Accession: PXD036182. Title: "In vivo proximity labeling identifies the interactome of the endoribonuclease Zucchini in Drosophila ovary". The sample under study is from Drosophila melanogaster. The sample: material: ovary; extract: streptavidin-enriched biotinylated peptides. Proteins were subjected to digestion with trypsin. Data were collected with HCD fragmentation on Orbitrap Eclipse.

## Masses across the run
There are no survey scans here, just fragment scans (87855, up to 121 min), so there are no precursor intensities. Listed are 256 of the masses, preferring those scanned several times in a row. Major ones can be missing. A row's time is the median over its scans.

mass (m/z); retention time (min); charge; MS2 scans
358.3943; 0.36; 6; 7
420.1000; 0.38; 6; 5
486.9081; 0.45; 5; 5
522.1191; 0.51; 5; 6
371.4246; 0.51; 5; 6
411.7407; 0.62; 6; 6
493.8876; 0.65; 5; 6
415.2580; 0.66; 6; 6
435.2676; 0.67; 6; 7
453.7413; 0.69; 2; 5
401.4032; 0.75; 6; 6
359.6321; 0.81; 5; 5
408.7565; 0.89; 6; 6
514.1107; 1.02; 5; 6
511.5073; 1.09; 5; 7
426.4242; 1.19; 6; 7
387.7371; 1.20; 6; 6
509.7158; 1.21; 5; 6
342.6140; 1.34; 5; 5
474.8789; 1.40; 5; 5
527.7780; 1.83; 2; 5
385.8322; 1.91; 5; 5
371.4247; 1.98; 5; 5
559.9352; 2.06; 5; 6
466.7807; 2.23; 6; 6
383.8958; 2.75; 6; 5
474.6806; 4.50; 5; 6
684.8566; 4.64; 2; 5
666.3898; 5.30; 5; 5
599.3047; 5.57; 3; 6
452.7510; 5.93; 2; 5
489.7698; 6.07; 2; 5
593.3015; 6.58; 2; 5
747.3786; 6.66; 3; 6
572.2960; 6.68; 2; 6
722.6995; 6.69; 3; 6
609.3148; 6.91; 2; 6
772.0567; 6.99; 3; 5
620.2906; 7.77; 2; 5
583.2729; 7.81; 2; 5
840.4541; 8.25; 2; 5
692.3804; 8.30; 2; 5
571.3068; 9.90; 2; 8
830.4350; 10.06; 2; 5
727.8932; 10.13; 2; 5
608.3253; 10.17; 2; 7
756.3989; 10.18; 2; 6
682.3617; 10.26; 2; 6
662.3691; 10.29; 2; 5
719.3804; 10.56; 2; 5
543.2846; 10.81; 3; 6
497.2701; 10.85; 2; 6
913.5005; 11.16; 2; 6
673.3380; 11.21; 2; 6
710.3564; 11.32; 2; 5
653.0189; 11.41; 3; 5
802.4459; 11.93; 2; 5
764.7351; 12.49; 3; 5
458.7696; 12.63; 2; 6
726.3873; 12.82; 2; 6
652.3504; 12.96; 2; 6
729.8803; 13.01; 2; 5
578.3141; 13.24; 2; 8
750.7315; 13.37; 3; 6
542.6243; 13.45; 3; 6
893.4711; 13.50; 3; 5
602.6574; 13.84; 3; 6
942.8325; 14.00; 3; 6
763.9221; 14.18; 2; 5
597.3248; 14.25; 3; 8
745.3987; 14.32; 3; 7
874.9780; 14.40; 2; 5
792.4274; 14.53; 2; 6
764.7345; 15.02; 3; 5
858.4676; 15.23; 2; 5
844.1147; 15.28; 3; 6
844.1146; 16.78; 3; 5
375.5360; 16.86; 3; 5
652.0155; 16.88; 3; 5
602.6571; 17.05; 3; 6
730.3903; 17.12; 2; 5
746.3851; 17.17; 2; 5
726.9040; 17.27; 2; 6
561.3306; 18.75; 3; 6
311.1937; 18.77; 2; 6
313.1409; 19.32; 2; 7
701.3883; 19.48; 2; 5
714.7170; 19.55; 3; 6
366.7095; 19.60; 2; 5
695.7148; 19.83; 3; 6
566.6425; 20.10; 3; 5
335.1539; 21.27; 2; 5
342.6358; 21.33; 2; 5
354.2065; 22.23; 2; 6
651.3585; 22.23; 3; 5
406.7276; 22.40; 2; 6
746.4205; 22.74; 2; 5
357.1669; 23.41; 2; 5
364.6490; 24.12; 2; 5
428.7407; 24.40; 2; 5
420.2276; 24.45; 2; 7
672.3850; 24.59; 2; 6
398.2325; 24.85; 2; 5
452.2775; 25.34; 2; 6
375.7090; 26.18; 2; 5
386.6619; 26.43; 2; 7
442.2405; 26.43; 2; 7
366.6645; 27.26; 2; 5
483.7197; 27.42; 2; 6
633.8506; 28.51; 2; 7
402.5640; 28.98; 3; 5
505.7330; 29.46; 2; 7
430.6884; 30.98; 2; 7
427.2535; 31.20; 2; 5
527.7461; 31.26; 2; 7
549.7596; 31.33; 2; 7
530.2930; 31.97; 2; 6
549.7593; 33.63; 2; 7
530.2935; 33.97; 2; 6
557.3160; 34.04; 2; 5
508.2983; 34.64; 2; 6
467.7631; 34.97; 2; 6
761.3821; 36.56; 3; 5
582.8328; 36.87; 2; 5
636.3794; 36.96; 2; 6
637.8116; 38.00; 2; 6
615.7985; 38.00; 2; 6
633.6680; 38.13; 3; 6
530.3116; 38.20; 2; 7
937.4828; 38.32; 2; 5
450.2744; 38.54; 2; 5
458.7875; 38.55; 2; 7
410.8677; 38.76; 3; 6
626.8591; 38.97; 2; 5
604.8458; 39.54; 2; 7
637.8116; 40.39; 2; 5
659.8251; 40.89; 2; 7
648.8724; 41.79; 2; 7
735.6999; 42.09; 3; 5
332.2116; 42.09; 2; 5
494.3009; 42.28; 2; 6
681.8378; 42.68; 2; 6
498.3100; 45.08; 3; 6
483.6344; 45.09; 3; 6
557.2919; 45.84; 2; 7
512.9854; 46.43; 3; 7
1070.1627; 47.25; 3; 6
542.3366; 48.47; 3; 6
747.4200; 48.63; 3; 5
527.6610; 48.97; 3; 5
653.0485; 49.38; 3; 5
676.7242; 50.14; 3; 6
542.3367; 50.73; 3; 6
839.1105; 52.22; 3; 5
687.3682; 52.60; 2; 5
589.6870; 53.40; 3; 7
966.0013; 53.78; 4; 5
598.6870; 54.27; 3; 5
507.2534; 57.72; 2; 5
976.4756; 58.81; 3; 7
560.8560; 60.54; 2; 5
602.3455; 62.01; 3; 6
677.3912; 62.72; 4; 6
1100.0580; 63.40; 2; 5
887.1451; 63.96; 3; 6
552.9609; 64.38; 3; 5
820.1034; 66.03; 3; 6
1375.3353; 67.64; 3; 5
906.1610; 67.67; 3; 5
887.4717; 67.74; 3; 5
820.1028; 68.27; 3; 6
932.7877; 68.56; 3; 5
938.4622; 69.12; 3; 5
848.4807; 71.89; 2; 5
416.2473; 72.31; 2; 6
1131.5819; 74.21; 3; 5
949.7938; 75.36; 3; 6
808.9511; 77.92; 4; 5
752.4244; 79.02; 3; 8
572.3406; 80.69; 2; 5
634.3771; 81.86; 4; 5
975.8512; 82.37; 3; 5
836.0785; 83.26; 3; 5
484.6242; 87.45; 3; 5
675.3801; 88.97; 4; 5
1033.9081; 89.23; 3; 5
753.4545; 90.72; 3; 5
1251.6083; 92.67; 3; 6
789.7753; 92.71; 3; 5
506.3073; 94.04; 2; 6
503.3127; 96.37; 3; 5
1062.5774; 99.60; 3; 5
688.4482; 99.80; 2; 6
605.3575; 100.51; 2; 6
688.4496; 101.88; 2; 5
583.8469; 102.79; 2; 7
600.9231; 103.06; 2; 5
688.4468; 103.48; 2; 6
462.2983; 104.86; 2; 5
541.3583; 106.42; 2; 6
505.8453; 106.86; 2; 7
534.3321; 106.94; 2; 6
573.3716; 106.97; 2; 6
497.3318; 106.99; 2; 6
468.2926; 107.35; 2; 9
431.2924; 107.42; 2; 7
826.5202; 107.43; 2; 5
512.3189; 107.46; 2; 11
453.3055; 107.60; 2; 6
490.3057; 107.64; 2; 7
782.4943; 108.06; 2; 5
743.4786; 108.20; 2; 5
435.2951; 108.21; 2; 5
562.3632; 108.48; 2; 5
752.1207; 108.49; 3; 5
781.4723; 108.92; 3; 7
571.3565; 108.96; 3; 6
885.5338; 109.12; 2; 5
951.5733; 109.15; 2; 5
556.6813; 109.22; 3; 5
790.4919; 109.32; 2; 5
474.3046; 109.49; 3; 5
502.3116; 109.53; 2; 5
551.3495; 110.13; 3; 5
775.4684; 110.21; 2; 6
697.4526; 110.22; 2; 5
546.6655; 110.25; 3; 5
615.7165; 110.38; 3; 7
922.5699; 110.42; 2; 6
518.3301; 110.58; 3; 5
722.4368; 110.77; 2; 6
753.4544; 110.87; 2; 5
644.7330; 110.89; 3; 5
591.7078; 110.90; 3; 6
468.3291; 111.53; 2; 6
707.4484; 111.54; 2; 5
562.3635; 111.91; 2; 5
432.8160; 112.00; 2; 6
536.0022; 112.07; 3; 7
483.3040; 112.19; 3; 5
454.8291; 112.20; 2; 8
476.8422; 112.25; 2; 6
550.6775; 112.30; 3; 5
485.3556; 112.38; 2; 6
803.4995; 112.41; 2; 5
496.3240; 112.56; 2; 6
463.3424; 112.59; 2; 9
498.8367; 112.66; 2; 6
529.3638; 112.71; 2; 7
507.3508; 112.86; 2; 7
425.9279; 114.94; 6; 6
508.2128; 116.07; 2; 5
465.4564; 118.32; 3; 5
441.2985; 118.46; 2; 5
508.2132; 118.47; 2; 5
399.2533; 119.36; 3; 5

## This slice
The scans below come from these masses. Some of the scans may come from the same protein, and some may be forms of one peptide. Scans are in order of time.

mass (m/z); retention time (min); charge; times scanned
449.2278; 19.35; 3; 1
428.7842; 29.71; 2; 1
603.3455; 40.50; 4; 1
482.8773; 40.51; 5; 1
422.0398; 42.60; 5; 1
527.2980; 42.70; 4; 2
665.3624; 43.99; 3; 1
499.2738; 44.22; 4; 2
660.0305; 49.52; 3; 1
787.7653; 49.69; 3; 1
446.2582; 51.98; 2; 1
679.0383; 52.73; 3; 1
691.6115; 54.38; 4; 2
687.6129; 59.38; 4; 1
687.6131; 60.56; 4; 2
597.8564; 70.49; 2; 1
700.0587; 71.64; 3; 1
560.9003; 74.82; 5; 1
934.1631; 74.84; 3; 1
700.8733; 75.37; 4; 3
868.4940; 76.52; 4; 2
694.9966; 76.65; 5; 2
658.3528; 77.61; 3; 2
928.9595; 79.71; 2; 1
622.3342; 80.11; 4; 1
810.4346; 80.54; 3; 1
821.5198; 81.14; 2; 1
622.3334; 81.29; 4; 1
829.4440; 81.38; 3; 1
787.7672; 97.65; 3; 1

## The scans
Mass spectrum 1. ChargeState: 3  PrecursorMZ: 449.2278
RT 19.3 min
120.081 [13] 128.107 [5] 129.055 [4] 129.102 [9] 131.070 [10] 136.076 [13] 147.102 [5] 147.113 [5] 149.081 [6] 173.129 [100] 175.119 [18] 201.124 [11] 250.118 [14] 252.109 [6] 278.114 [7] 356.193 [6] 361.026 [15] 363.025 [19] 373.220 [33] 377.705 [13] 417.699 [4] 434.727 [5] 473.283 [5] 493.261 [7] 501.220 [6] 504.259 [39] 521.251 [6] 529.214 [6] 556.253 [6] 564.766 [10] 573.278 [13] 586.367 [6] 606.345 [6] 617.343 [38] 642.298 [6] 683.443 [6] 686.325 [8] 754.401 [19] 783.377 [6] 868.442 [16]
Peptide call: SLNYNHLMPTR
Assignment confidence: very strong, 99%
Source protein: 60S ribosomal protein L27 (RpL27, Q9VBN5)
Assigned peaks: y1 175.119, y3 373.220, y4 504.259, y5 617.343, y6 754.401, y6 2+ 377.705, y7 868.442, y7 2+ 434.727, y9 2+ 573.278, b2 201.124, y3-NH3 356.193, y9-NH3 2+ 564.766, a2 173.129, int(NY-CO) 250.118, int(NH) 252.109, int(NY) 278.114, int(NYNH) 529.214, immonium Y 136.076

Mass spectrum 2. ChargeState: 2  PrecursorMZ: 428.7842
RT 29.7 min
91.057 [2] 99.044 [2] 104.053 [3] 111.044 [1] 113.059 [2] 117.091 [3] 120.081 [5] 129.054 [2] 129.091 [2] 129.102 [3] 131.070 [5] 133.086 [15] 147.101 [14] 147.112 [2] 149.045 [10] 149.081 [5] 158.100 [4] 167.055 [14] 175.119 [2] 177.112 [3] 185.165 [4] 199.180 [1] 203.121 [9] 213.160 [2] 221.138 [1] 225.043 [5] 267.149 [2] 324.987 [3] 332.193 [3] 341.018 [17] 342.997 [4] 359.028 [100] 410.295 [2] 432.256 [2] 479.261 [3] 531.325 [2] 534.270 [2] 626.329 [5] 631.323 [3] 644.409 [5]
Peptide call: IVIVLSGR
Assignment confidence: strong, 90%
Source protein: 60S ribosomal protein L27 (RpL27, Q9VBN5)
Assigned peaks: y1 175.119, y4 432.256, y5 531.325, y6 644.409, b2 213.160, a2 185.165

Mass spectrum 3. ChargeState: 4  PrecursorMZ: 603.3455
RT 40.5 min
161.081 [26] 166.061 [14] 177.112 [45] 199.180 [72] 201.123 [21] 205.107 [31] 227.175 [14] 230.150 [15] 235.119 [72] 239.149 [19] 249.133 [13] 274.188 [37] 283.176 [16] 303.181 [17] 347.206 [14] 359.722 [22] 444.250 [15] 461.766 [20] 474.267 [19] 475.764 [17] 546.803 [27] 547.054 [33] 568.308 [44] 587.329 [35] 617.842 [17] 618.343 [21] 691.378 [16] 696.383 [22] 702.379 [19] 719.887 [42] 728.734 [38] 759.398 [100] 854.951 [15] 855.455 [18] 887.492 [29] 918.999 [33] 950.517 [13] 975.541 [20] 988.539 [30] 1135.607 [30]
Peptide call: LLPHIKGNVGFVFTKGDLAEVR
Assignment confidence: very strong, 99%
Source protein: Large ribosomal subunit protein uL10 (RpLP0, P19889)
Assigned peaks: y2 274.188, y4 474.267, y6 702.379, y7 759.398, y8 887.492, y8 2+ 444.250, y9 988.539, y10 1135.607, y10 2+ 568.308, y11 2+ 617.842, y12 2+ 691.378, y13 2+ 719.887, y16 2+ 854.951, y17 2+ 918.999, y18 2+ 975.541, y19 3+ 696.383, y20 3+ 728.734, y20 4+ 546.803, b2 227.175, a2 199.180, int(TK) 230.150, int(PH) 235.119, y20 4+ isotope 547.054, y11 2+ isotope 618.343, y16 2+ isotope 855.455

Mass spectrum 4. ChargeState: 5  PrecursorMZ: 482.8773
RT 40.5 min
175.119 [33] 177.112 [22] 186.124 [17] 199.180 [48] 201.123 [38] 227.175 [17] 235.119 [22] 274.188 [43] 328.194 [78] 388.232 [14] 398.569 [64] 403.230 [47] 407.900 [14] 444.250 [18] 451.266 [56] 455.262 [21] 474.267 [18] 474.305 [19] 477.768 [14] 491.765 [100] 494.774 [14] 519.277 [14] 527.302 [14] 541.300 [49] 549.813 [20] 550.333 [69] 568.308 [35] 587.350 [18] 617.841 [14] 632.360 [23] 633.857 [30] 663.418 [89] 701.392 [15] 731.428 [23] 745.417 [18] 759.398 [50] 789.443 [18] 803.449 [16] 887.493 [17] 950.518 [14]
Same neutral mass as scan 3, in a different charge state and at about the same time. Recurring here: scan 3's b2, y2, y4, y7, y8, y8 2+, y10 2+ and y11 2+.
Peptide call: LLPHIKGNVGFVFTKGDLAEVR
Assignment confidence: very strong, 99%
Source protein: Large ribosomal subunit protein uL10 (RpLP0, P19889)
Assigned peaks: y1 175.119, y2 274.188, y3 403.230, y4 474.267, y5 587.350, y7 759.398, y8 887.493, y8 2+ 444.250, y9 2+ 494.774, y10 2+ 568.308, y11 2+ 617.841, b2 227.175, a2 199.180

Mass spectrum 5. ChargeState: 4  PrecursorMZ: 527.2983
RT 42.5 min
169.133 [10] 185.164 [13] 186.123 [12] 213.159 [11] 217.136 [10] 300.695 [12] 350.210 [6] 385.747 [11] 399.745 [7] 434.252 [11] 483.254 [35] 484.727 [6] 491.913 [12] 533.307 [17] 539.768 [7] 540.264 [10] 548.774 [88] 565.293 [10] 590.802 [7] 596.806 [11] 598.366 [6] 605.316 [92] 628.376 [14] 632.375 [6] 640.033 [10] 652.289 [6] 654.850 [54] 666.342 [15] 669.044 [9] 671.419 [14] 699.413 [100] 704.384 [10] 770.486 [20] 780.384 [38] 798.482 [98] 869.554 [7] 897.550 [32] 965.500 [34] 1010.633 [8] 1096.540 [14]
Peptide call: TSLRGLAVVLMGKNTMMRK
Assignment confidence: very strong, 99%
Source protein: Large ribosomal subunit protein uL10 (RpLP0, P19889)
Assigned peaks: y3 434.252, y4 565.293, y5 666.342, y6 780.384, y8 965.500, y8 2+ 483.254, y9 1096.540, y9 2+ 548.774, y10 2+ 605.316, y11 2+ 654.850, y12 2+ 704.384, y17 3+ 640.033, y18 3+ 669.044, b6 628.376, b7 699.413, b7 2+ 350.210, b8 798.482, b8 2+ 399.745, b9 897.550, b10 1010.633, y9-H2O 2+ 539.768, y9-NH3 2+ 540.264, y10-NH3 2+ 596.806, a7 671.419, a8 770.486, a9 869.554, int(VL-CO) 185.164, int(GK) 186.123, int(VL) 213.159

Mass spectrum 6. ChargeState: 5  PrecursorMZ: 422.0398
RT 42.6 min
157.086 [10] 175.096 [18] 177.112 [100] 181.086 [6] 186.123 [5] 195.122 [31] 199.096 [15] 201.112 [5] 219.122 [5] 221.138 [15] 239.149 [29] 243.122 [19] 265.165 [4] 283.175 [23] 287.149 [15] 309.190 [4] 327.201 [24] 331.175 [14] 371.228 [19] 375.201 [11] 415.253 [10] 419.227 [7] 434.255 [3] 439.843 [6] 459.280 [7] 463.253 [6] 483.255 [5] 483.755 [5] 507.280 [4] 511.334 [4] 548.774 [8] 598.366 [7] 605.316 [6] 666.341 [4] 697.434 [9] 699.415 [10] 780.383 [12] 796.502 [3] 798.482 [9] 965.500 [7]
The same neutral mass as scan 5, in a different charge state and at about the same time. The peaks in common include that scan's b8, y3, y5, y6, y8, y8 2+, y9 2+ and y10 2+.
Peptide call: TSLRGLAVVLMGKNTMMRK
Assignment confidence: strong, 90%
Source protein: Large ribosomal subunit protein uL10 (RpLP0, P19889)
Assigned peaks: y3 434.255, y5 666.341, y6 780.383, y8 965.500, y8 2+ 483.255, y9 2+ 548.774, y10 2+ 605.316, b7 699.415, b8 798.482, y8 2+ isotope 483.755

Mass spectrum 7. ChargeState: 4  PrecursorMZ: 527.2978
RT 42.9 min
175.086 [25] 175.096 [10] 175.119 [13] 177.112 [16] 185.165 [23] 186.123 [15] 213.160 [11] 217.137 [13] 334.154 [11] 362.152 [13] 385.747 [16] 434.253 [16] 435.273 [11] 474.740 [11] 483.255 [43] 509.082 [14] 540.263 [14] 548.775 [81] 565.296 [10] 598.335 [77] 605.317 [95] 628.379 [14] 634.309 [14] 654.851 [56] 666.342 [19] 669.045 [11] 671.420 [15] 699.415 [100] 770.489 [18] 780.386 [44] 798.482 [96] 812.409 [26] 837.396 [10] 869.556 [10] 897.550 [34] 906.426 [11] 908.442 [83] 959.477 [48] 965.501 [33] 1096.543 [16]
The same neutral mass as scan 6, in a different charge state and at about the same time. Shared peaks include that scan's b8, y3, y5, y6, y8, y8 2+, y9 2+ and y10 2+.
Peptide call: TSLRGLAVVLMGKNTMMRK
Assignment confidence: very strong, 99%
Source protein: Large ribosomal subunit protein uL10 (RpLP0, P19889)
Assigned peaks: y3 434.253, y4 565.296, y5 666.342, y6 780.386, y8 965.501, y8 2+ 483.255, y9 1096.543, y9 2+ 548.775, y10 2+ 605.317, y11 2+ 654.851, y18 3+ 669.045, b6 628.379, b7 699.415, b8 798.482, b9 897.550, y8-NH3 2+ 474.740, y9-NH3 2+ 540.263, a7 671.420, a8 770.489, a9 869.556, int(VL-CO) 185.165, int(GK) 186.123, int(VL) 213.160

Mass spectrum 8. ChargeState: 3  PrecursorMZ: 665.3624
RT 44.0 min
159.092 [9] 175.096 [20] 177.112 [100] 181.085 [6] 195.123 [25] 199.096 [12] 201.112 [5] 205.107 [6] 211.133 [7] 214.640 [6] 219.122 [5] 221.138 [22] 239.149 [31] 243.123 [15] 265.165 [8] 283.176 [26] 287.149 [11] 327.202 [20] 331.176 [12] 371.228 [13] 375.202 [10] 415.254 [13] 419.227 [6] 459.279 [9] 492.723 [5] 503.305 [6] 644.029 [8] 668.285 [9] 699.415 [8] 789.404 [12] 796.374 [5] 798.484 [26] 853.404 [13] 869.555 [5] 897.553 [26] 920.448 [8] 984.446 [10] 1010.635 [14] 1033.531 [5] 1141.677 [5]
Peptide call: TSLRGLAVVLMGKNTM[Oxidation]MR
Assignment confidence: weak, 50%
Other possibilities: TSLRGLAVVLMGKNTMM[Oxidation]R, weak, 40%
Source protein: Large ribosomal subunit protein uL10 (RpLP0, P19889)
Assigned peaks for the leading candidate: y5 668.285, y6 796.374, y7 853.404, y8 984.446, y8 2+ 492.723, b7 699.415, b8 798.484, b9 897.553, b10 1010.635, b11 1141.677, y7-CH4SO 789.404, y8-CH4SO 920.448, y9-CH4SO 1033.531, a9 869.555, precursor-CH4SO 3+ 644.029

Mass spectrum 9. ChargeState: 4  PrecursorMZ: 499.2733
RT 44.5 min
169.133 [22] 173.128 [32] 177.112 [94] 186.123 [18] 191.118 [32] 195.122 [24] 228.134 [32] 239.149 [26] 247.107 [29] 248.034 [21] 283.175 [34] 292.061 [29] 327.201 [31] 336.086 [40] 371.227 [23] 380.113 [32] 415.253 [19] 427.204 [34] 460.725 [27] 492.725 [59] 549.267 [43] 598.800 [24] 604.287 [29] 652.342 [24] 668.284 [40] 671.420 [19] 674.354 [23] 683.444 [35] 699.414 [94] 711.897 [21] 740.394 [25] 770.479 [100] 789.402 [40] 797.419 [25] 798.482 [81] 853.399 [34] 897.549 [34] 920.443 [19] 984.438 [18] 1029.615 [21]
Compared with scan 7, this peptide measures about 112.10 Da lighter. The peaks in common include scan 7's b7, b8 and b9. Shifted by that mass, divided by the ion's charge: scan 7's y6 to 668.284 (y5 here), y8 to 853.399 (y7 here), y8 2+ to 427.204 (y7 2+ here), y9 to 984.438 (y8 here), y9 2+ to 492.725 (y8 2+ here).
Peptide call: TSLRGLAVVLMGKNTM[Oxidation]MR
Assignment confidence: weak, 50%
Other possibilities: TSLRGLAVVLMGKNTMM[Oxidation]R, very weak, 35%
Source protein: Large ribosomal subunit protein uL10 (RpLP0, P19889)
Assigned peaks for the leading candidate: y5 668.284, y7 853.399, y7 2+ 427.204, y8 984.438, y8 2+ 492.725, y9 2+ 549.267, y10 2+ 598.800, y13 2+ 740.394, b7 699.414, b8 798.482, b9 897.549, y5-CH4SO 604.287, y7-CH4SO 789.402, y8-CH4SO 920.443, y8-CH4SO 2+ 460.725, a7 671.420

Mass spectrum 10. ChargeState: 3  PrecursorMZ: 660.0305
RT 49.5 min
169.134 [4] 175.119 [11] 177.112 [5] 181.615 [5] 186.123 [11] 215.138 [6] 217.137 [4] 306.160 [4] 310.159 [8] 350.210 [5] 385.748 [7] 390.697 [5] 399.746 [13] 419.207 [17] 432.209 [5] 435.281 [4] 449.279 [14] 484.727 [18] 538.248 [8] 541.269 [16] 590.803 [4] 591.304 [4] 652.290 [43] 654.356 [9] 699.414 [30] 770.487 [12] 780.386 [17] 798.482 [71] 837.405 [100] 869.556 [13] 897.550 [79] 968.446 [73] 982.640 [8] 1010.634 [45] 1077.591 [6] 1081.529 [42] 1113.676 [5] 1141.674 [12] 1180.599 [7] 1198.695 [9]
Relative to scan 7, this peptide measures about 128.09 Da lighter. Shared peaks include that scan's b7, b8 and b9. Moved by the same mass, divided by the ion's charge: that scan's y3 to 306.160 (y2 here), y5 to 538.248 (y4 here), y6 to 652.290 (y5 here), y8 to 837.405 (y7 here), y8 2+ to 419.207 (y7 2+ here).
Peptide call: TSLRGLAVVLMGKNTMMR
Assignment confidence: very strong, 99%
Source protein: Large ribosomal subunit protein uL10 (RpLP0, P19889)
Assigned peaks: y1 175.119, y2 306.160, y4 538.248, y5 652.290, y6 780.386, y6 2+ 390.697, y7 837.405, y7 2+ 419.207, y8 968.446, y8 2+ 484.727, y9 1081.529, y9 2+ 541.269, y10 1180.599, y10 2+ 590.803, b7 699.414, b7 2+ 350.210, b8 798.482, b8 2+ 399.746, b9 897.550, b9 2+ 449.279, b10 1010.634, b11 1141.674, b12 1198.695, a8 770.487, a9 869.556, a10 982.640, a11 1113.676, precursor-NH3 3+ 654.356, int(GK) 186.123, y10 2+ isotope 591.304

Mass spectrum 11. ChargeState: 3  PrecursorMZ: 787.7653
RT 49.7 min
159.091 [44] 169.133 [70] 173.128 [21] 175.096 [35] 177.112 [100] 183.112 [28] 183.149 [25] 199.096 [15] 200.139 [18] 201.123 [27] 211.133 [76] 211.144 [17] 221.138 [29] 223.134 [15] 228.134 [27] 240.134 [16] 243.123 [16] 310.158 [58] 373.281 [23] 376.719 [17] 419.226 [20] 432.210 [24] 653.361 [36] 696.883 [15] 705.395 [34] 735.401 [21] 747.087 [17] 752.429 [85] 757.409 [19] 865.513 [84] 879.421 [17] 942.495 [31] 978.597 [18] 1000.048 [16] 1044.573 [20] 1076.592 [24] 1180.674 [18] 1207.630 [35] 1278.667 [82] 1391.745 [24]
Peptide call: M[Oxidation]EEIKKFDKLAFLESYLLK
Assignment confidence: very weak, 30%
Source protein: AT03545p (wam, Q9VCN4), if the peptide is right
Assigned peaks: y3 373.281, y6 752.429, y6 2+ 376.719, y7 865.513, y16 2+ 978.597, y6-NH3 735.401, b6-H2O 757.409

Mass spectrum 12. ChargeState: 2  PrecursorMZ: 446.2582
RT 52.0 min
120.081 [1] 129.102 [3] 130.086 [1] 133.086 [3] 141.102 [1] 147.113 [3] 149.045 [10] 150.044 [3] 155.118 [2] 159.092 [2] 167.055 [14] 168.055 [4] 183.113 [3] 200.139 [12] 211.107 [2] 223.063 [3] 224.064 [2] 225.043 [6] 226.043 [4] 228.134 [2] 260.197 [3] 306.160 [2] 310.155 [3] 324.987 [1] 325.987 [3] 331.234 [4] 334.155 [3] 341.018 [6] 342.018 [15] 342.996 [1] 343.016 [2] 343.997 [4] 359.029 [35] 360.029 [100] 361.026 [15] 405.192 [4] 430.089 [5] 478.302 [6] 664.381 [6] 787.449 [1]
Peptide call: NLWFALK
Assignment confidence: strong, 90%
Source protein: Ran-binding proteins 9/10 homolog (RanBPM, Q4Z8K6)
Assigned peaks: y1 147.113, y2 260.197, y3 331.234, y4 478.302, y5 664.381, b2 228.134, y1-H2O 129.102, y1-NH3 130.086, b2-NH3 211.107, a2 200.139, immonium F 120.081, immonium W 159.092

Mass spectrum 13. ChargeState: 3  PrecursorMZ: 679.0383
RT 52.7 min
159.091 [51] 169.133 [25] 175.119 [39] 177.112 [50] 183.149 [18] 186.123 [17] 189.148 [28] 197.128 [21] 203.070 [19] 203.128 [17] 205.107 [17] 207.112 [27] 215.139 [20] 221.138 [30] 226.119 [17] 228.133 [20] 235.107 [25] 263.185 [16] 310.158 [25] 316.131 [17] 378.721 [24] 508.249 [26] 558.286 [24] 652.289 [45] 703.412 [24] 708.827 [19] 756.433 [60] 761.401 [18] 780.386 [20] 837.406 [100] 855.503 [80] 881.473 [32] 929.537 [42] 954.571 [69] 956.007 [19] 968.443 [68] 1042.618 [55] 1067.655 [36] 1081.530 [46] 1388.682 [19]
Peptide call: [Carbamidomethyl]-TSLRGLAVVLMGKNTMMR
Assignment confidence: very weak, 25%
Source protein: Large ribosomal subunit protein uL10 (RpLP0, P19889), if the peptide is right
Assigned peaks: y1 175.119, y5 652.289, y6 780.386, y7 837.406, y8 968.443, y9 1081.530, b7 756.433, b7 2+ 378.721, b8 855.503, b9 954.571, b10 1067.655, int(GK) 186.123

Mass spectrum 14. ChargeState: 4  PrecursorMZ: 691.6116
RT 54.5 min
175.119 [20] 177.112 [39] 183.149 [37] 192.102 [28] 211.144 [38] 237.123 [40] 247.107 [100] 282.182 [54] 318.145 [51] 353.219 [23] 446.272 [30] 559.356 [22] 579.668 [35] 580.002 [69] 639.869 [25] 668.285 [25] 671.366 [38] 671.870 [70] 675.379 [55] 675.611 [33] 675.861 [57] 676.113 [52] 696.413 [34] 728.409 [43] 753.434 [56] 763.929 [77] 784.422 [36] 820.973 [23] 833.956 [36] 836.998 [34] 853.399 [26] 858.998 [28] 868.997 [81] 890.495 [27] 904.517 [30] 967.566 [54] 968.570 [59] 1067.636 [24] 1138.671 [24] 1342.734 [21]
Peptide call: [Gln->pyro-Glu]-QM[Oxidation]QNIRTSLRGLAVVLMGKNTM[Oxidation]MR
Assignment confidence: weak, 50%
Other possibilities: [Gln->pyro-Glu]-QM[Oxidation]QNIRTSLRGLAVVLMGKNTMM[Oxidation]R, weak, 40%
Source protein: Large ribosomal subunit protein uL10 (RpLP0, P19889)
Assigned peaks for the leading candidate: y1 175.119, y5 668.285, y7 853.399, b14 2+ 784.422, b15 2+ 833.956, b16 2+ 890.495, precursor-CH4SO 4+ 675.611, precursor-CH4SO 4+ isotope 675.861, precursor-CH4SO 4+ 2nd isotope 676.113
Probable second peptide in the scan: YTAPLAIGM[Oxidation]AVTLGHLGTIR, charge 3, m/z 691.05; its peaks: y4 446.272, y5 559.356, y6 696.413, y7 753.434, y9 967.566

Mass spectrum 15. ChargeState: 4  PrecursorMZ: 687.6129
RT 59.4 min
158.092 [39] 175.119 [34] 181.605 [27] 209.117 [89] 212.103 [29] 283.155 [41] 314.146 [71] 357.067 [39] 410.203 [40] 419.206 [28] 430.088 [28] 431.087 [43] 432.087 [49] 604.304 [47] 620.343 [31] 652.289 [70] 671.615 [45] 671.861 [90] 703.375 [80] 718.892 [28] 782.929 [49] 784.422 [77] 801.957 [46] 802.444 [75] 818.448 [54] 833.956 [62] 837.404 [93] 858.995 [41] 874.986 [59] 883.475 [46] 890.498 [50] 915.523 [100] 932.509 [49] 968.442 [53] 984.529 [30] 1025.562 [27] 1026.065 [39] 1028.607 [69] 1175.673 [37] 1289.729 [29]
Compared with scan 10, this peptide measures about 769.35 Da heavier. The peaks in common include scan 10's y1, y5, y7, y7 2+ and y8. Shifted by that mass, divided by the ion's charge: scan 10's b8 2+ to 784.422 (b14 2+ here), b9 2+ to 833.956 (b15 2+ here).
Peptide call: [Gln->pyro-Glu]-QM[Oxidation]QNIRTSLRGLAVVLMGKNTMMR
Assignment confidence: strong, 90%
Source protein: Large ribosomal subunit protein uL10 (RpLP0, P19889)
Assigned peaks: y1 175.119, y5 652.289, y7 837.404, y7 2+ 419.206, y8 968.442, b14 2+ 784.422, b15 2+ 833.956, b16 2+ 890.498, b18 2+ 984.529, y1-NH3 158.092, y7-H2O 2+ 410.203, precursor-CH4SO 4+ 671.615, precursor-CH4SO 4+ isotope 671.861
Probable second peptide in the scan: NAQLAQFNFILVVGDKER, charge 3, m/z 688.04; its peaks: b3 314.146, y5 604.304, y6 703.375, y7 802.444, y8 915.523, y9 1028.607, y10 1175.673

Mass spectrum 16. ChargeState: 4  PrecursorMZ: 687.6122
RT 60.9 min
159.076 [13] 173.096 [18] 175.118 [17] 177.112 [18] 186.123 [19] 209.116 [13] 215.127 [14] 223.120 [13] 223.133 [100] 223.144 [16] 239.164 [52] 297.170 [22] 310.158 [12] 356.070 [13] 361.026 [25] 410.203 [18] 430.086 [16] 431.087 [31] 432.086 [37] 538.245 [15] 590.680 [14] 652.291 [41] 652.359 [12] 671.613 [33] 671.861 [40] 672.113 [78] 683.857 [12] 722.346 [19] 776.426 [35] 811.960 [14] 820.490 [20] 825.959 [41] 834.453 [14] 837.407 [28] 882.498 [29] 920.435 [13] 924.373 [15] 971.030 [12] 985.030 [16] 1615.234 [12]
Same precursor as scan 15, but 2 min later. A modification may sit on another residue here, which would move the fragments between the two sites. Recurring here: scan 15's y1, y5 and y7.
Peptide call: [Gln->pyro-Glu]-QMQNIRTSLRGLAVVLM[Oxidation]GKNTMMR
Assignment confidence: strong, 90%
Source protein: Large ribosomal subunit protein uL10 (RpLP0, P19889)
Assigned peaks: y1 175.118, y4 538.245, y5 652.291, y7 837.407, y12 2+ 683.857, b14 2+ 776.426, b15 2+ 825.959, b16 2+ 882.498, y7-H2O 2+ 410.203, precursor-CH4SO 4+ 671.613, precursor-CH4SO 4+ isotope 671.861, precursor-CH4SO 4+ 2nd isotope 672.113

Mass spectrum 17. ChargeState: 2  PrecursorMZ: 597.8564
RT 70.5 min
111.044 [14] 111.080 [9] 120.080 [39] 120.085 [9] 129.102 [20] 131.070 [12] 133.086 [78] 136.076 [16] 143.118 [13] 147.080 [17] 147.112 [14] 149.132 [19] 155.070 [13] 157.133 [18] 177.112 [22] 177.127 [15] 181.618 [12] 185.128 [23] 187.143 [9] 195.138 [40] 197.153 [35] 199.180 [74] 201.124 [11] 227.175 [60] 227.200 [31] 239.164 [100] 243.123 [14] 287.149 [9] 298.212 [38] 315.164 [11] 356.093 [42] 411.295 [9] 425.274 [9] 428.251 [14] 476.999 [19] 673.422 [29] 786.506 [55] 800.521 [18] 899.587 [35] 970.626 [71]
Peptide call: unassigned

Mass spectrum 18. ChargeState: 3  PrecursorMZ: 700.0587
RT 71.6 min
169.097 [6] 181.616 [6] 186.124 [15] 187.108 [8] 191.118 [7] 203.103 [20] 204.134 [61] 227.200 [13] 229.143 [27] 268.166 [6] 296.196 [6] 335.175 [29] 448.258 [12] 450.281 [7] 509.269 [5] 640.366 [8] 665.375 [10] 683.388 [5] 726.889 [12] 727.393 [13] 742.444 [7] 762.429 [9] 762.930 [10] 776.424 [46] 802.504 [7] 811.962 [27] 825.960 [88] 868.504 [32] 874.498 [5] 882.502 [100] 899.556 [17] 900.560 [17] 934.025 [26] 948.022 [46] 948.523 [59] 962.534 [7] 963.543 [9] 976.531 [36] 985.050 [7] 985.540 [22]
Compared with scan 16, the neutral mass is about 649.27 Da lighter. Shared peaks include scan 16's b14 2+, b15 2+ and b16 2+.
Peptide call: [Gln->pyro-Glu]-QMQNIRTSLRGLAVVLMGK
Assignment confidence: strong, 90%
Source protein: Large ribosomal subunit protein uL10 (RpLP0, P19889)
Assigned peaks: y2 204.134, y3 335.175, y4 448.258, b13 2+ 726.889, b14 2+ 776.424, b15 2+ 825.960, b16 2+ 882.502, b17 2+ 948.022, b18 2+ 976.531, y2-H2O 186.124, y2-NH3 187.108, y14-NH3 2+ 742.444, b13 2+ isotope 727.393, b17 2+ isotope 948.523

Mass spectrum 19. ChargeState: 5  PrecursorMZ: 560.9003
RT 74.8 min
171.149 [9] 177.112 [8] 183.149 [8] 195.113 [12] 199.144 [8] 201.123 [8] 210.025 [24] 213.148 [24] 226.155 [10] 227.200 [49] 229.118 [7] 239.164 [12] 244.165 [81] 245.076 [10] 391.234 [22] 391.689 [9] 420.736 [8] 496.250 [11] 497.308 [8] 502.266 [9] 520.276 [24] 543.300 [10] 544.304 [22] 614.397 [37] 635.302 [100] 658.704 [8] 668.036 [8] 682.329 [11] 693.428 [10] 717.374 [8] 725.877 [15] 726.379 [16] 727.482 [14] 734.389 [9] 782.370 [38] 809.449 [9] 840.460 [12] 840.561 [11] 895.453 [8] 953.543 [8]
Peptide call: ENKAAWKAQYFIKVVELFDEFPK
Assignment confidence: strong, 90%
Source protein: Large ribosomal subunit protein uL10 (RpLP0, P19889)
Assigned peaks: y2 244.165, y3 391.234, y4 520.276, y5 635.302, y6 782.370, y6 2+ 391.689, y7 895.453, b12 2+ 725.877, y2-H2O 226.155, y4-H2O 502.266, b5-H2O 496.250, b6-H2O 682.329, int(VV-CO) 171.149, int(VV) 199.144, int(VE-CO) 201.123, int(VE) 229.118, int(DE) 245.076, b12 2+ isotope 726.379
Probable second peptide in the scan: SAKPIPVM[Oxidation]ILGVLIGR, charge 3, m/z 560.68; its peaks: b5 497.308, y6 614.397, b7 693.428, y7 727.482, b8 840.460, y8 840.561, b9 953.543

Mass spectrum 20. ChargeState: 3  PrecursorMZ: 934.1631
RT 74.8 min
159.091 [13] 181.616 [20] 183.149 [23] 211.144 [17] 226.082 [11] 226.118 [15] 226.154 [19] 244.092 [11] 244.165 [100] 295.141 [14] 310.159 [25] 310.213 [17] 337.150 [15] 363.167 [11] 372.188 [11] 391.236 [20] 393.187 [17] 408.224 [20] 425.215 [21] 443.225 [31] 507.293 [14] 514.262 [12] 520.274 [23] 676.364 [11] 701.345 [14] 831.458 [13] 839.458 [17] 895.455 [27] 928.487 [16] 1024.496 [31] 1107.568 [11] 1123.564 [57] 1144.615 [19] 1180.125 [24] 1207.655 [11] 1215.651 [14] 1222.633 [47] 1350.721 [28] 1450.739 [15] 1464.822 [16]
Same neutral mass as scan 19, at another charge and at about the same time. The peaks in common include that scan's y2, y3, y4 and y7.
Peptide call: ENKAAWKAQYFIKVVELFDEFPK
Assignment confidence: very strong, 99%
Source protein: Large ribosomal subunit protein uL10 (RpLP0, P19889)
Assigned peaks: y2 244.165, y3 391.236, y4 520.274, y7 895.455, y8 1024.496, y9 1123.564, y10 1222.633, y11 1350.721, b2 244.092, b3 372.188, b4 443.225, b5 514.262, b12 1450.739, b14 2+ 839.458, y2-H2O 226.154, b2-H2O 226.082, b4-H2O 425.215, precursor-NH3 3+ 928.487, int(AQY) 363.167, immonium W 159.091

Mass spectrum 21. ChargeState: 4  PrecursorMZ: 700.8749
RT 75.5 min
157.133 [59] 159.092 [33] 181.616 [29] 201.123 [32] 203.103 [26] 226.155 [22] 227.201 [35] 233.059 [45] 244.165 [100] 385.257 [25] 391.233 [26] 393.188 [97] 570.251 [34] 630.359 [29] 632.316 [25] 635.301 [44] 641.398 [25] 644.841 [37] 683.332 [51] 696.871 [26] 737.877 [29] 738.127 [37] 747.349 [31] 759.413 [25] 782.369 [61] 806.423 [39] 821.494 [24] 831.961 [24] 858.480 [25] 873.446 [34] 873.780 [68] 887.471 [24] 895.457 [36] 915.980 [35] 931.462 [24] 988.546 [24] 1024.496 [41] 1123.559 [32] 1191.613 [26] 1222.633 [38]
The same neutral mass as scan 20, in a different charge state. Shared peaks include that scan's y2, y3, y7, y8, y9 and y10.
Peptide call: ENKAAWKAQYFIKVVELFDEFPK
Assignment confidence: strong, 90%
Source protein: Large ribosomal subunit protein uL10 (RpLP0, P19889)
Assigned peaks: y2 244.165, y3 391.233, y5 635.301, y6 782.369, y7 895.457, y8 1024.496, y9 1123.559, y10 1222.633, y14 2+ 887.471, y2-H2O 226.155, immonium W 159.092

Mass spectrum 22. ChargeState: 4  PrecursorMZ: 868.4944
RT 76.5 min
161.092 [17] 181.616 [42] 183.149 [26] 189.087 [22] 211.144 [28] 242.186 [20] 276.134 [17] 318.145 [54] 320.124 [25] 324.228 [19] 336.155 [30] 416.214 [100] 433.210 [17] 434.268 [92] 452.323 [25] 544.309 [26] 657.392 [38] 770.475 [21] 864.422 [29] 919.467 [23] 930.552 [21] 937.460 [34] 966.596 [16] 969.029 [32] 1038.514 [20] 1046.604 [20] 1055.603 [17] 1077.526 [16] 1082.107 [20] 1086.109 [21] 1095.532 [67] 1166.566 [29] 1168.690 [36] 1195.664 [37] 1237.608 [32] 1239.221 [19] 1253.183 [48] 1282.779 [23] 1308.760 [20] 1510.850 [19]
Peptide call: TSFFQALSIPTKISKGTIEIINDVPILKPGDK
Assignment confidence: strong, 90%
Source protein: Large ribosomal subunit protein uL10 (RpLP0, P19889)
Assigned peaks: y4 416.214, y5 544.309, y6 657.392, y7 770.475, y8 2+ 434.268, y9 966.596, y11 1195.664, y12 1308.760, y26 3+ 930.552, b2 189.087, b3 336.155, b20 2+ 1082.107, b23 2+ 1253.183, b3-H2O 318.145, b8-H2O 864.422, a2 161.092, int(IP-CO) 183.149, int(IP) 211.144, int(KI) 242.186, int(FQ) 276.134, int(PIL) 324.228, int(PILK) 452.323

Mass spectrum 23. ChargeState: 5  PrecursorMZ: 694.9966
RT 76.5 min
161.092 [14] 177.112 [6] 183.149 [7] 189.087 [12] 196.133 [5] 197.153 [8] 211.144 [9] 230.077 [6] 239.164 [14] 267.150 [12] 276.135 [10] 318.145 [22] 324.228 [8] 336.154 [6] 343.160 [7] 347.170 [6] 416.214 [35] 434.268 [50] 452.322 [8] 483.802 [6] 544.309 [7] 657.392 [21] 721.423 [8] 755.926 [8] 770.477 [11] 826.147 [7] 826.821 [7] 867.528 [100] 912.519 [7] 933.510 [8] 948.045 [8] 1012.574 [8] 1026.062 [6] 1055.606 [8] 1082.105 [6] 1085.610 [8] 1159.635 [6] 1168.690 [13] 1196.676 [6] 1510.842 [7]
The same neutral mass as scan 22, in a different charge state and at about the same time. Recurring here: scan 22's b2, b3, b20 2+, y4, y5, y6, y7 and y8 2+.
Peptide call: TSFFQALSIPTKISKGTIEIINDVPILKPGDK
Assignment confidence: strong, 90%
Source protein: Large ribosomal subunit protein uL10 (RpLP0, P19889)
Assigned peaks: y4 416.214, y5 544.309, y6 657.392, y7 770.477, y8 867.528, y8 2+ 434.268, y9 2+ 483.802, y23 3+ 826.147, b2 189.087, b3 336.154, b20 2+ 1082.105, b3-H2O 318.145, a2 161.092, int(IP-CO) 183.149, int(IP) 211.144, int(ND) 230.077, int(FQ) 276.135, int(PIL) 324.228, int(IND) 343.160, int(FQA) 347.170, int(PILK) 452.322

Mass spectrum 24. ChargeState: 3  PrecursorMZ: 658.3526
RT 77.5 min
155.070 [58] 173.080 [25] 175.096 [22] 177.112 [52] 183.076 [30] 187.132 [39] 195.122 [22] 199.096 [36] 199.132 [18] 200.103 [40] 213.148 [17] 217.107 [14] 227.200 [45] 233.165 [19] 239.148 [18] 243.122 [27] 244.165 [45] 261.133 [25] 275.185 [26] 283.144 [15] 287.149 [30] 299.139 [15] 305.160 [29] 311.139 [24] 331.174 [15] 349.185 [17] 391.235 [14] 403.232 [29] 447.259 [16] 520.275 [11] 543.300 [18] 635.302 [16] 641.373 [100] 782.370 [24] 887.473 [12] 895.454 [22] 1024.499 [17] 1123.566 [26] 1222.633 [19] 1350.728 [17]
Against scan 19, this peptide measures about 827.43 Da lighter. Recurring here: that scan's y2, y3, y4, y5, y6 and y7.
Peptide call: AQYFIKVVELFDEFPK
Assignment confidence: very strong, 99%
Source protein: Large ribosomal subunit protein uL10 (RpLP0, P19889)
Assigned peaks: y2 244.165, y3 391.235, y4 520.275, y5 635.302, y6 782.370, y7 895.454, y8 1024.499, y9 1123.566, y10 1222.633, y11 1350.728, y14 2+ 887.473, b2 200.103, b2-NH3 183.076

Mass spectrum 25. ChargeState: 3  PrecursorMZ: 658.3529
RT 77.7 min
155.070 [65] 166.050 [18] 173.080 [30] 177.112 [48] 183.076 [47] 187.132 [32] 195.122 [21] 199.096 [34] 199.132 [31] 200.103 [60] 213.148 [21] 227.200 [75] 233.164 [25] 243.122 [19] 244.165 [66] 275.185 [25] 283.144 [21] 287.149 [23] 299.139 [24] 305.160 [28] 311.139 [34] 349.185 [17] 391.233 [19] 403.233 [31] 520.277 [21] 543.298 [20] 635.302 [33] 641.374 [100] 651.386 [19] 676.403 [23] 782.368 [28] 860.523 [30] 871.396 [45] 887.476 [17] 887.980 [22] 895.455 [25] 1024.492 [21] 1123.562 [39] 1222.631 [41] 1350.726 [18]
The same precursor as scan 24 and at about the same time. Shared peaks include that scan's y5, y6, y7, y8, y9, y10, y11 and y14 2+.
Peptide call: AQYFIKVVELFDEFPK
Assignment confidence: very strong, 99%
Source protein: Large ribosomal subunit protein uL10 (RpLP0, P19889)
Assigned peaks: y2 244.165, y3 391.233, y4 520.277, y5 635.302, y6 782.368, y7 895.455, y8 1024.492, y9 1123.562, y10 1222.631, y11 1350.726, y14 2+ 887.476, b2 200.103, b2-NH3 183.076, y14 2+ isotope 887.980

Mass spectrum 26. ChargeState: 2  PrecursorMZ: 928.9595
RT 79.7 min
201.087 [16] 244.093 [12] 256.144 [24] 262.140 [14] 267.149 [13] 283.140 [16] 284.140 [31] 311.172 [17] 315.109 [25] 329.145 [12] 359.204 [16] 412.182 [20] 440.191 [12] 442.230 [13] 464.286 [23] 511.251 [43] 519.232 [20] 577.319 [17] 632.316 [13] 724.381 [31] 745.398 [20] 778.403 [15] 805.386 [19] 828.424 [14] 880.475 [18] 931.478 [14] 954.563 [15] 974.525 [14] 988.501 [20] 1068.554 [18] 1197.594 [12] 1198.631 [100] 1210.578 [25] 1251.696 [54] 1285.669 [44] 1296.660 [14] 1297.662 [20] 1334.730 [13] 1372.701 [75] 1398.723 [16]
Peptide call: SNPWSSPLGWLLC[Carbamidomethyl]PSR
Assignment confidence: very strong, 99%
Source protein: Ran-binding proteins 9/10 homolog (RanBPM, Q4Z8K6)
Assigned peaks: y3 359.204, y4 519.232, y5 632.316, y6 745.398, y7 931.478, y8 988.501, y10 1198.631, y11 1285.669, y12 1372.701, y14 2+ 828.424

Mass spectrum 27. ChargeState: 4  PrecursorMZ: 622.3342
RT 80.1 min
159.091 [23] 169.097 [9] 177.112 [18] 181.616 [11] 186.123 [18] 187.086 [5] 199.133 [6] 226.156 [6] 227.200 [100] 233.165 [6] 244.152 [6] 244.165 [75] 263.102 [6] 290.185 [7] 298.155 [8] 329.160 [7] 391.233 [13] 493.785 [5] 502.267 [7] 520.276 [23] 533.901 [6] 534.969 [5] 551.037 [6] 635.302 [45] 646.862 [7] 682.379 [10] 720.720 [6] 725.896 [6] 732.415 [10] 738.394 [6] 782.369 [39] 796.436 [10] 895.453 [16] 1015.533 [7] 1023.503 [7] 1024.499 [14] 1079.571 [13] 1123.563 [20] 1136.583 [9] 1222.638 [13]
Peptide call: AAWK[Carbamidomethyl]AQYFIKVVELFDEFPK
Assignment confidence: weak, 40%
Other possibilities: [Carbamidomethyl]-AAWKAQYFIKVVELFDEFPK, very weak, 15%
Source protein: Large ribosomal subunit protein uL10 (RpLP0, P19889), if the peptide is right
Assigned peaks for the leading candidate: y2 244.165, y3 391.233, y4 520.276, y5 635.302, y6 782.369, y7 895.453, y8 1024.499, y9 1123.563, y10 1222.638, y12 2+ 732.415, y17 2+ 1079.571, b3 329.160, b8 1023.503, b9 1136.583, b11 2+ 682.379, b13 2+ 796.436, y2-H2O 226.156, y4-H2O 502.267, int(FD) 263.102, immonium W 159.091

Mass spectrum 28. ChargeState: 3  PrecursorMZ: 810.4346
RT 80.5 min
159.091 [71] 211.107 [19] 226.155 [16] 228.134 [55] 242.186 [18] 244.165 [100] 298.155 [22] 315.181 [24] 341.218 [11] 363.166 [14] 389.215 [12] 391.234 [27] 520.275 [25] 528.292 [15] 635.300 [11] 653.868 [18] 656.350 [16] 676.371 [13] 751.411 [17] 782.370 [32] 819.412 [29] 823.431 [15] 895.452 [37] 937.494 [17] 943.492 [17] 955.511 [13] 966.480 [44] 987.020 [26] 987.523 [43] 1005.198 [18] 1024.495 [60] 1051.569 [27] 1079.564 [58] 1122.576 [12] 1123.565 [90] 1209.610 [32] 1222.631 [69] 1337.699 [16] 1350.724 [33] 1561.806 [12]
Compared with scan 19, this peptide measures about 371.18 Da lighter. The peaks in common include scan 19's y2, y3, y4, y5, y6 and y7.
Peptide call: AAWKAQYFIKVVELFDEFPK
Assignment confidence: very strong, 99%
Source protein: Large ribosomal subunit protein uL10 (RpLP0, P19889)
Assigned peaks: y2 244.165, y3 391.234, y4 520.275, y5 635.300, y6 782.370, y7 895.452, y8 1024.495, y9 1123.565, y10 1222.631, y11 1350.724, y16 2+ 987.020, b5 528.292, b6 656.350, b7 819.412, b8 966.480, b9 1079.564, b11 2+ 653.868, b16 2+ 955.511, y2-H2O 226.155, a9 1051.569, int(IK) 242.186, int(WK) 315.181, int(AQY) 363.166, immonium W 159.091, y16 2+ isotope 987.523
Probable second peptide in the scan: VQLASAVEAERYILNMIKSGEIYASINQK, charge 4, m/z 810.44; its peaks: b2 228.134, b3 341.218, y3 389.215, y7 823.431, y10 1122.576, y11 1209.610, y12 1337.699

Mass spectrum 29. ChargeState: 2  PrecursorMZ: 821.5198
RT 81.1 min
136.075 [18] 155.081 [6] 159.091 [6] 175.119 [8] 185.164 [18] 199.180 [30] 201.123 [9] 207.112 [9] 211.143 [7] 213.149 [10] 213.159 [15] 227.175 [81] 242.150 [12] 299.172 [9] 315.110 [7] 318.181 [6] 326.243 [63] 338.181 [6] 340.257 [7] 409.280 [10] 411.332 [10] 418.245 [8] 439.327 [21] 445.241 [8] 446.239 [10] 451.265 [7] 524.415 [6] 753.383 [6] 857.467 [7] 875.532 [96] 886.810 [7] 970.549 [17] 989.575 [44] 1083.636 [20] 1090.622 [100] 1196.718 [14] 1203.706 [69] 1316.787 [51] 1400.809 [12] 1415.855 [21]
Peptide call: LLVILTNPTLLLYR
Assignment confidence: very strong, 99%
Source protein: TIM2 protein (timeout, Q9NAX2)
Assigned peaks: y1 175.119, y2 338.181, y3 451.265, y7 875.532, y8 989.575, y9 1090.622, y10 1203.706, y11 1316.787, y12 1415.855, b2 227.175, b3 326.243, b4 439.327, a2 199.180, a4 411.332, int(LV-CO) 185.164, int(LV) 213.159, int(LLL) 340.257, immonium Y 136.075

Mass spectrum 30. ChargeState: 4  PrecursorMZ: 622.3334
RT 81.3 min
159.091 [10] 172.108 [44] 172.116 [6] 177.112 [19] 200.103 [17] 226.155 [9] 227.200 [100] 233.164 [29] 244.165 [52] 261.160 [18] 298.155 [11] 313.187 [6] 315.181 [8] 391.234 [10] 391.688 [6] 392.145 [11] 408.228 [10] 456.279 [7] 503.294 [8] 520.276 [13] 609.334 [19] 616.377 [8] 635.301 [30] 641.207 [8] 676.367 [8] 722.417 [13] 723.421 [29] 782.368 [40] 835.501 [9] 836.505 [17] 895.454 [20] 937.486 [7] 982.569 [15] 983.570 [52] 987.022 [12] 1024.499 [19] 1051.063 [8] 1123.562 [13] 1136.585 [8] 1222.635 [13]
Against scan 28, this peptide measures about 57.02 Da heavier. Shared peaks include scan 28's y4, y5, y6, y7, y8, y9, y10 and y16 2+. Moved by the same mass: scan 28's b9 to 1136.585.
Peptide call: [Carbamidomethyl]-AAWKAQYFIKVVELFDEFPK
Assignment confidence: moderate, 70%
Source protein: Large ribosomal subunit protein uL10 (RpLP0, P19889), if the peptide is right
Assigned peaks: y2 244.165, y3 391.234, y4 520.276, y5 635.301, y6 782.368, y6 2+ 391.688, y7 895.454, y8 1024.499, y9 1123.562, y10 1222.635, y16 2+ 987.022, y17 2+ 1051.063, b2 200.103, b9 1136.585, y2-H2O 226.155, a2 172.108, int(FI-CO) 233.164, int(FI) 261.160, int(WK) 315.181, int(FDE) 392.145, int(KVVE) 456.279, immonium W 159.091

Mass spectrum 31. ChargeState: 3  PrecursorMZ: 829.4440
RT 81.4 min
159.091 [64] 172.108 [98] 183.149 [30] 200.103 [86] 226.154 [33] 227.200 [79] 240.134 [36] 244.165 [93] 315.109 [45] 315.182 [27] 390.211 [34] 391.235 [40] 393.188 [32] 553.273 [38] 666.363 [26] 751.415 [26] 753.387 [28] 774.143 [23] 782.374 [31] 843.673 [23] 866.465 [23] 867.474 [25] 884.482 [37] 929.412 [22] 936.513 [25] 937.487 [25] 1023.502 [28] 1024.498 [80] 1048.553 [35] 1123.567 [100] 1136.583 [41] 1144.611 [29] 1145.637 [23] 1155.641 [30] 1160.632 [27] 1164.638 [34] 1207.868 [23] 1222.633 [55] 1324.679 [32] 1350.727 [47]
Peptide call: [Carbamidomethyl]-AAWKAQYFIKVVELFDEFPK
Assignment confidence: very weak, 35%
Source protein: Large ribosomal subunit protein uL10 (RpLP0, P19889), if the peptide is right
Assigned peaks: y2 244.165, y3 391.235, y6 782.374, y8 1024.498, y9 1123.567, y10 1222.633, y11 1350.727, b2 200.103, b8 1023.502, b9 1136.583, b17 2+ 1048.553, y2-H2O 226.154, a2 172.108, int(WK) 315.182, immonium W 159.091

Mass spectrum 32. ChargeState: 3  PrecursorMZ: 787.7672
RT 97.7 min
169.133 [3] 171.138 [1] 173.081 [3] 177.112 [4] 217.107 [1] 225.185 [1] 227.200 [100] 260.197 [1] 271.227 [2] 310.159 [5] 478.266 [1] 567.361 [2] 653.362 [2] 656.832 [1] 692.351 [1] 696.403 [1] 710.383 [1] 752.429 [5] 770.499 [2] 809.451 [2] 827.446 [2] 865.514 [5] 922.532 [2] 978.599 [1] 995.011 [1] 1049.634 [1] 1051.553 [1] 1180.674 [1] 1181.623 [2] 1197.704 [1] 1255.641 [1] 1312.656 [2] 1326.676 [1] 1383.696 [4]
Peptide call: M[Oxidation]EEIKKFDKLAFLESYLLK
Assignment confidence: moderate, 65%
Source protein: AT03545p (wam, Q9VCN4), if the peptide is right
Assigned peaks: y2 260.197, y6 752.429, y7 865.514, y16 2+ 978.599, b16 2+ 995.011, b17 2+ 1051.553

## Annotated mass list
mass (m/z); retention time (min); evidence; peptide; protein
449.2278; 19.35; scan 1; SLNYNHLMPTR; RpL27
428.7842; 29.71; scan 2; IVIVLSGR; RpL27
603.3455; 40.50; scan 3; LLPHIKGNVGFVFTKGDLAEVR; RpLP0
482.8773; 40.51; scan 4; LLPHIKGNVGFVFTKGDLAEVR; RpLP0
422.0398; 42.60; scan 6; TSLRGLAVVLMGKNTMMRK; RpLP0
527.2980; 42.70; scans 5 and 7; TSLRGLAVVLMGKNTMMRK; RpLP0
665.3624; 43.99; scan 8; TSLRGLAVVLMGKNTM[Oxidation]MR (site uncertain); RpLP0
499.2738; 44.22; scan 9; TSLRGLAVVLMGKNTM[Oxidation]MR (site uncertain); RpLP0
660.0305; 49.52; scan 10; TSLRGLAVVLMGKNTMMR; RpLP0
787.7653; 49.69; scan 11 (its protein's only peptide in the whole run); M[Oxidation]EEIKKFDKLAFLESYLLK (only a guess); wam, if the peptide is right (rests on one peptide)
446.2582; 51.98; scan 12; NLWFALK; RanBPM
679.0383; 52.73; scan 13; [Carbamidomethyl]-TSLRGLAVVLMGKNTMMR (only a guess); RpLP0, if the peptide is right
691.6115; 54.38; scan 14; [Gln->pyro-Glu]-QM[Oxidation]QNIRTSLRGLAVVLMGKNTM[Oxidation]MR (site uncertain); RpLP0
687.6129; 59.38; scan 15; [Gln->pyro-Glu]-QM[Oxidation]QNIRTSLRGLAVVLMGKNTMMR; RpLP0
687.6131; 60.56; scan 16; [Gln->pyro-Glu]-QMQNIRTSLRGLAVVLM[Oxidation]GKNTMMR; RpLP0
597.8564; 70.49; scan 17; not assigned; -
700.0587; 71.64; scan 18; [Gln->pyro-Glu]-QMQNIRTSLRGLAVVLMGK; RpLP0
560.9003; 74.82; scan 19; ENKAAWKAQYFIKVVELFDEFPK; RpLP0
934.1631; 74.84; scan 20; ENKAAWKAQYFIKVVELFDEFPK; RpLP0
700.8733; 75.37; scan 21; ENKAAWKAQYFIKVVELFDEFPK; RpLP0
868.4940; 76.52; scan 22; TSFFQALSIPTKISKGTIEIINDVPILKPGDK; RpLP0
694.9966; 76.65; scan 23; TSFFQALSIPTKISKGTIEIINDVPILKPGDK; RpLP0
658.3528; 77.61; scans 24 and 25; AQYFIKVVELFDEFPK; RpLP0
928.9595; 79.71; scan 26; SNPWSSPLGWLLC[Carbamidomethyl]PSR; RanBPM
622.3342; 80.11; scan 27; AAWK[Carbamidomethyl]AQYFIKVVELFDEFPK (only a guess); RpLP0, if the peptide is right
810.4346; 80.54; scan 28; AAWKAQYFIKVVELFDEFPK; RpLP0
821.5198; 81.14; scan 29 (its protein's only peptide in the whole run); LLVILTNPTLLLYR; timeout (rests on one peptide)
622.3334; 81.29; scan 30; [Carbamidomethyl]-AAWKAQYFIKVVELFDEFPK (uncertain); RpLP0, if the peptide is right
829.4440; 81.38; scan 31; [Carbamidomethyl]-AAWKAQYFIKVVELFDEFPK (only a guess); RpLP0, if the peptide is right
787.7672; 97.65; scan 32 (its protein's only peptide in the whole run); M[Oxidation]EEIKKFDKLAFLESYLLK (uncertain); wam, if the peptide is right (rests on one peptide)

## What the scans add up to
- Scans 1 and 2: 2 peptides of 60S ribosomal protein L27 (RpL27, Q9VBN5). These scans cover residues 10-17 and 74-84 of its 135 residues.
- Scans 3, 4, 5, 6, 7, 8, 9, 10, 14, 15, 16, 18, 19, 20, 21, 22, 23, 24, 25 and 28: 9 peptides of Large ribosomal subunit protein uL10 (RpLP0, P19889). These scans cover residues 4-26, 39-63, 78-99 and 135-166 of its 317 residues. Scans 13, 27, 30 and 31 may belong here too.
- Scans 12 and 26: 2 peptides of Ran-binding proteins 9/10 homolog (RanBPM, Q4Z8K6). These scans cover residues 691-697 and 889-904 of its 962 residues.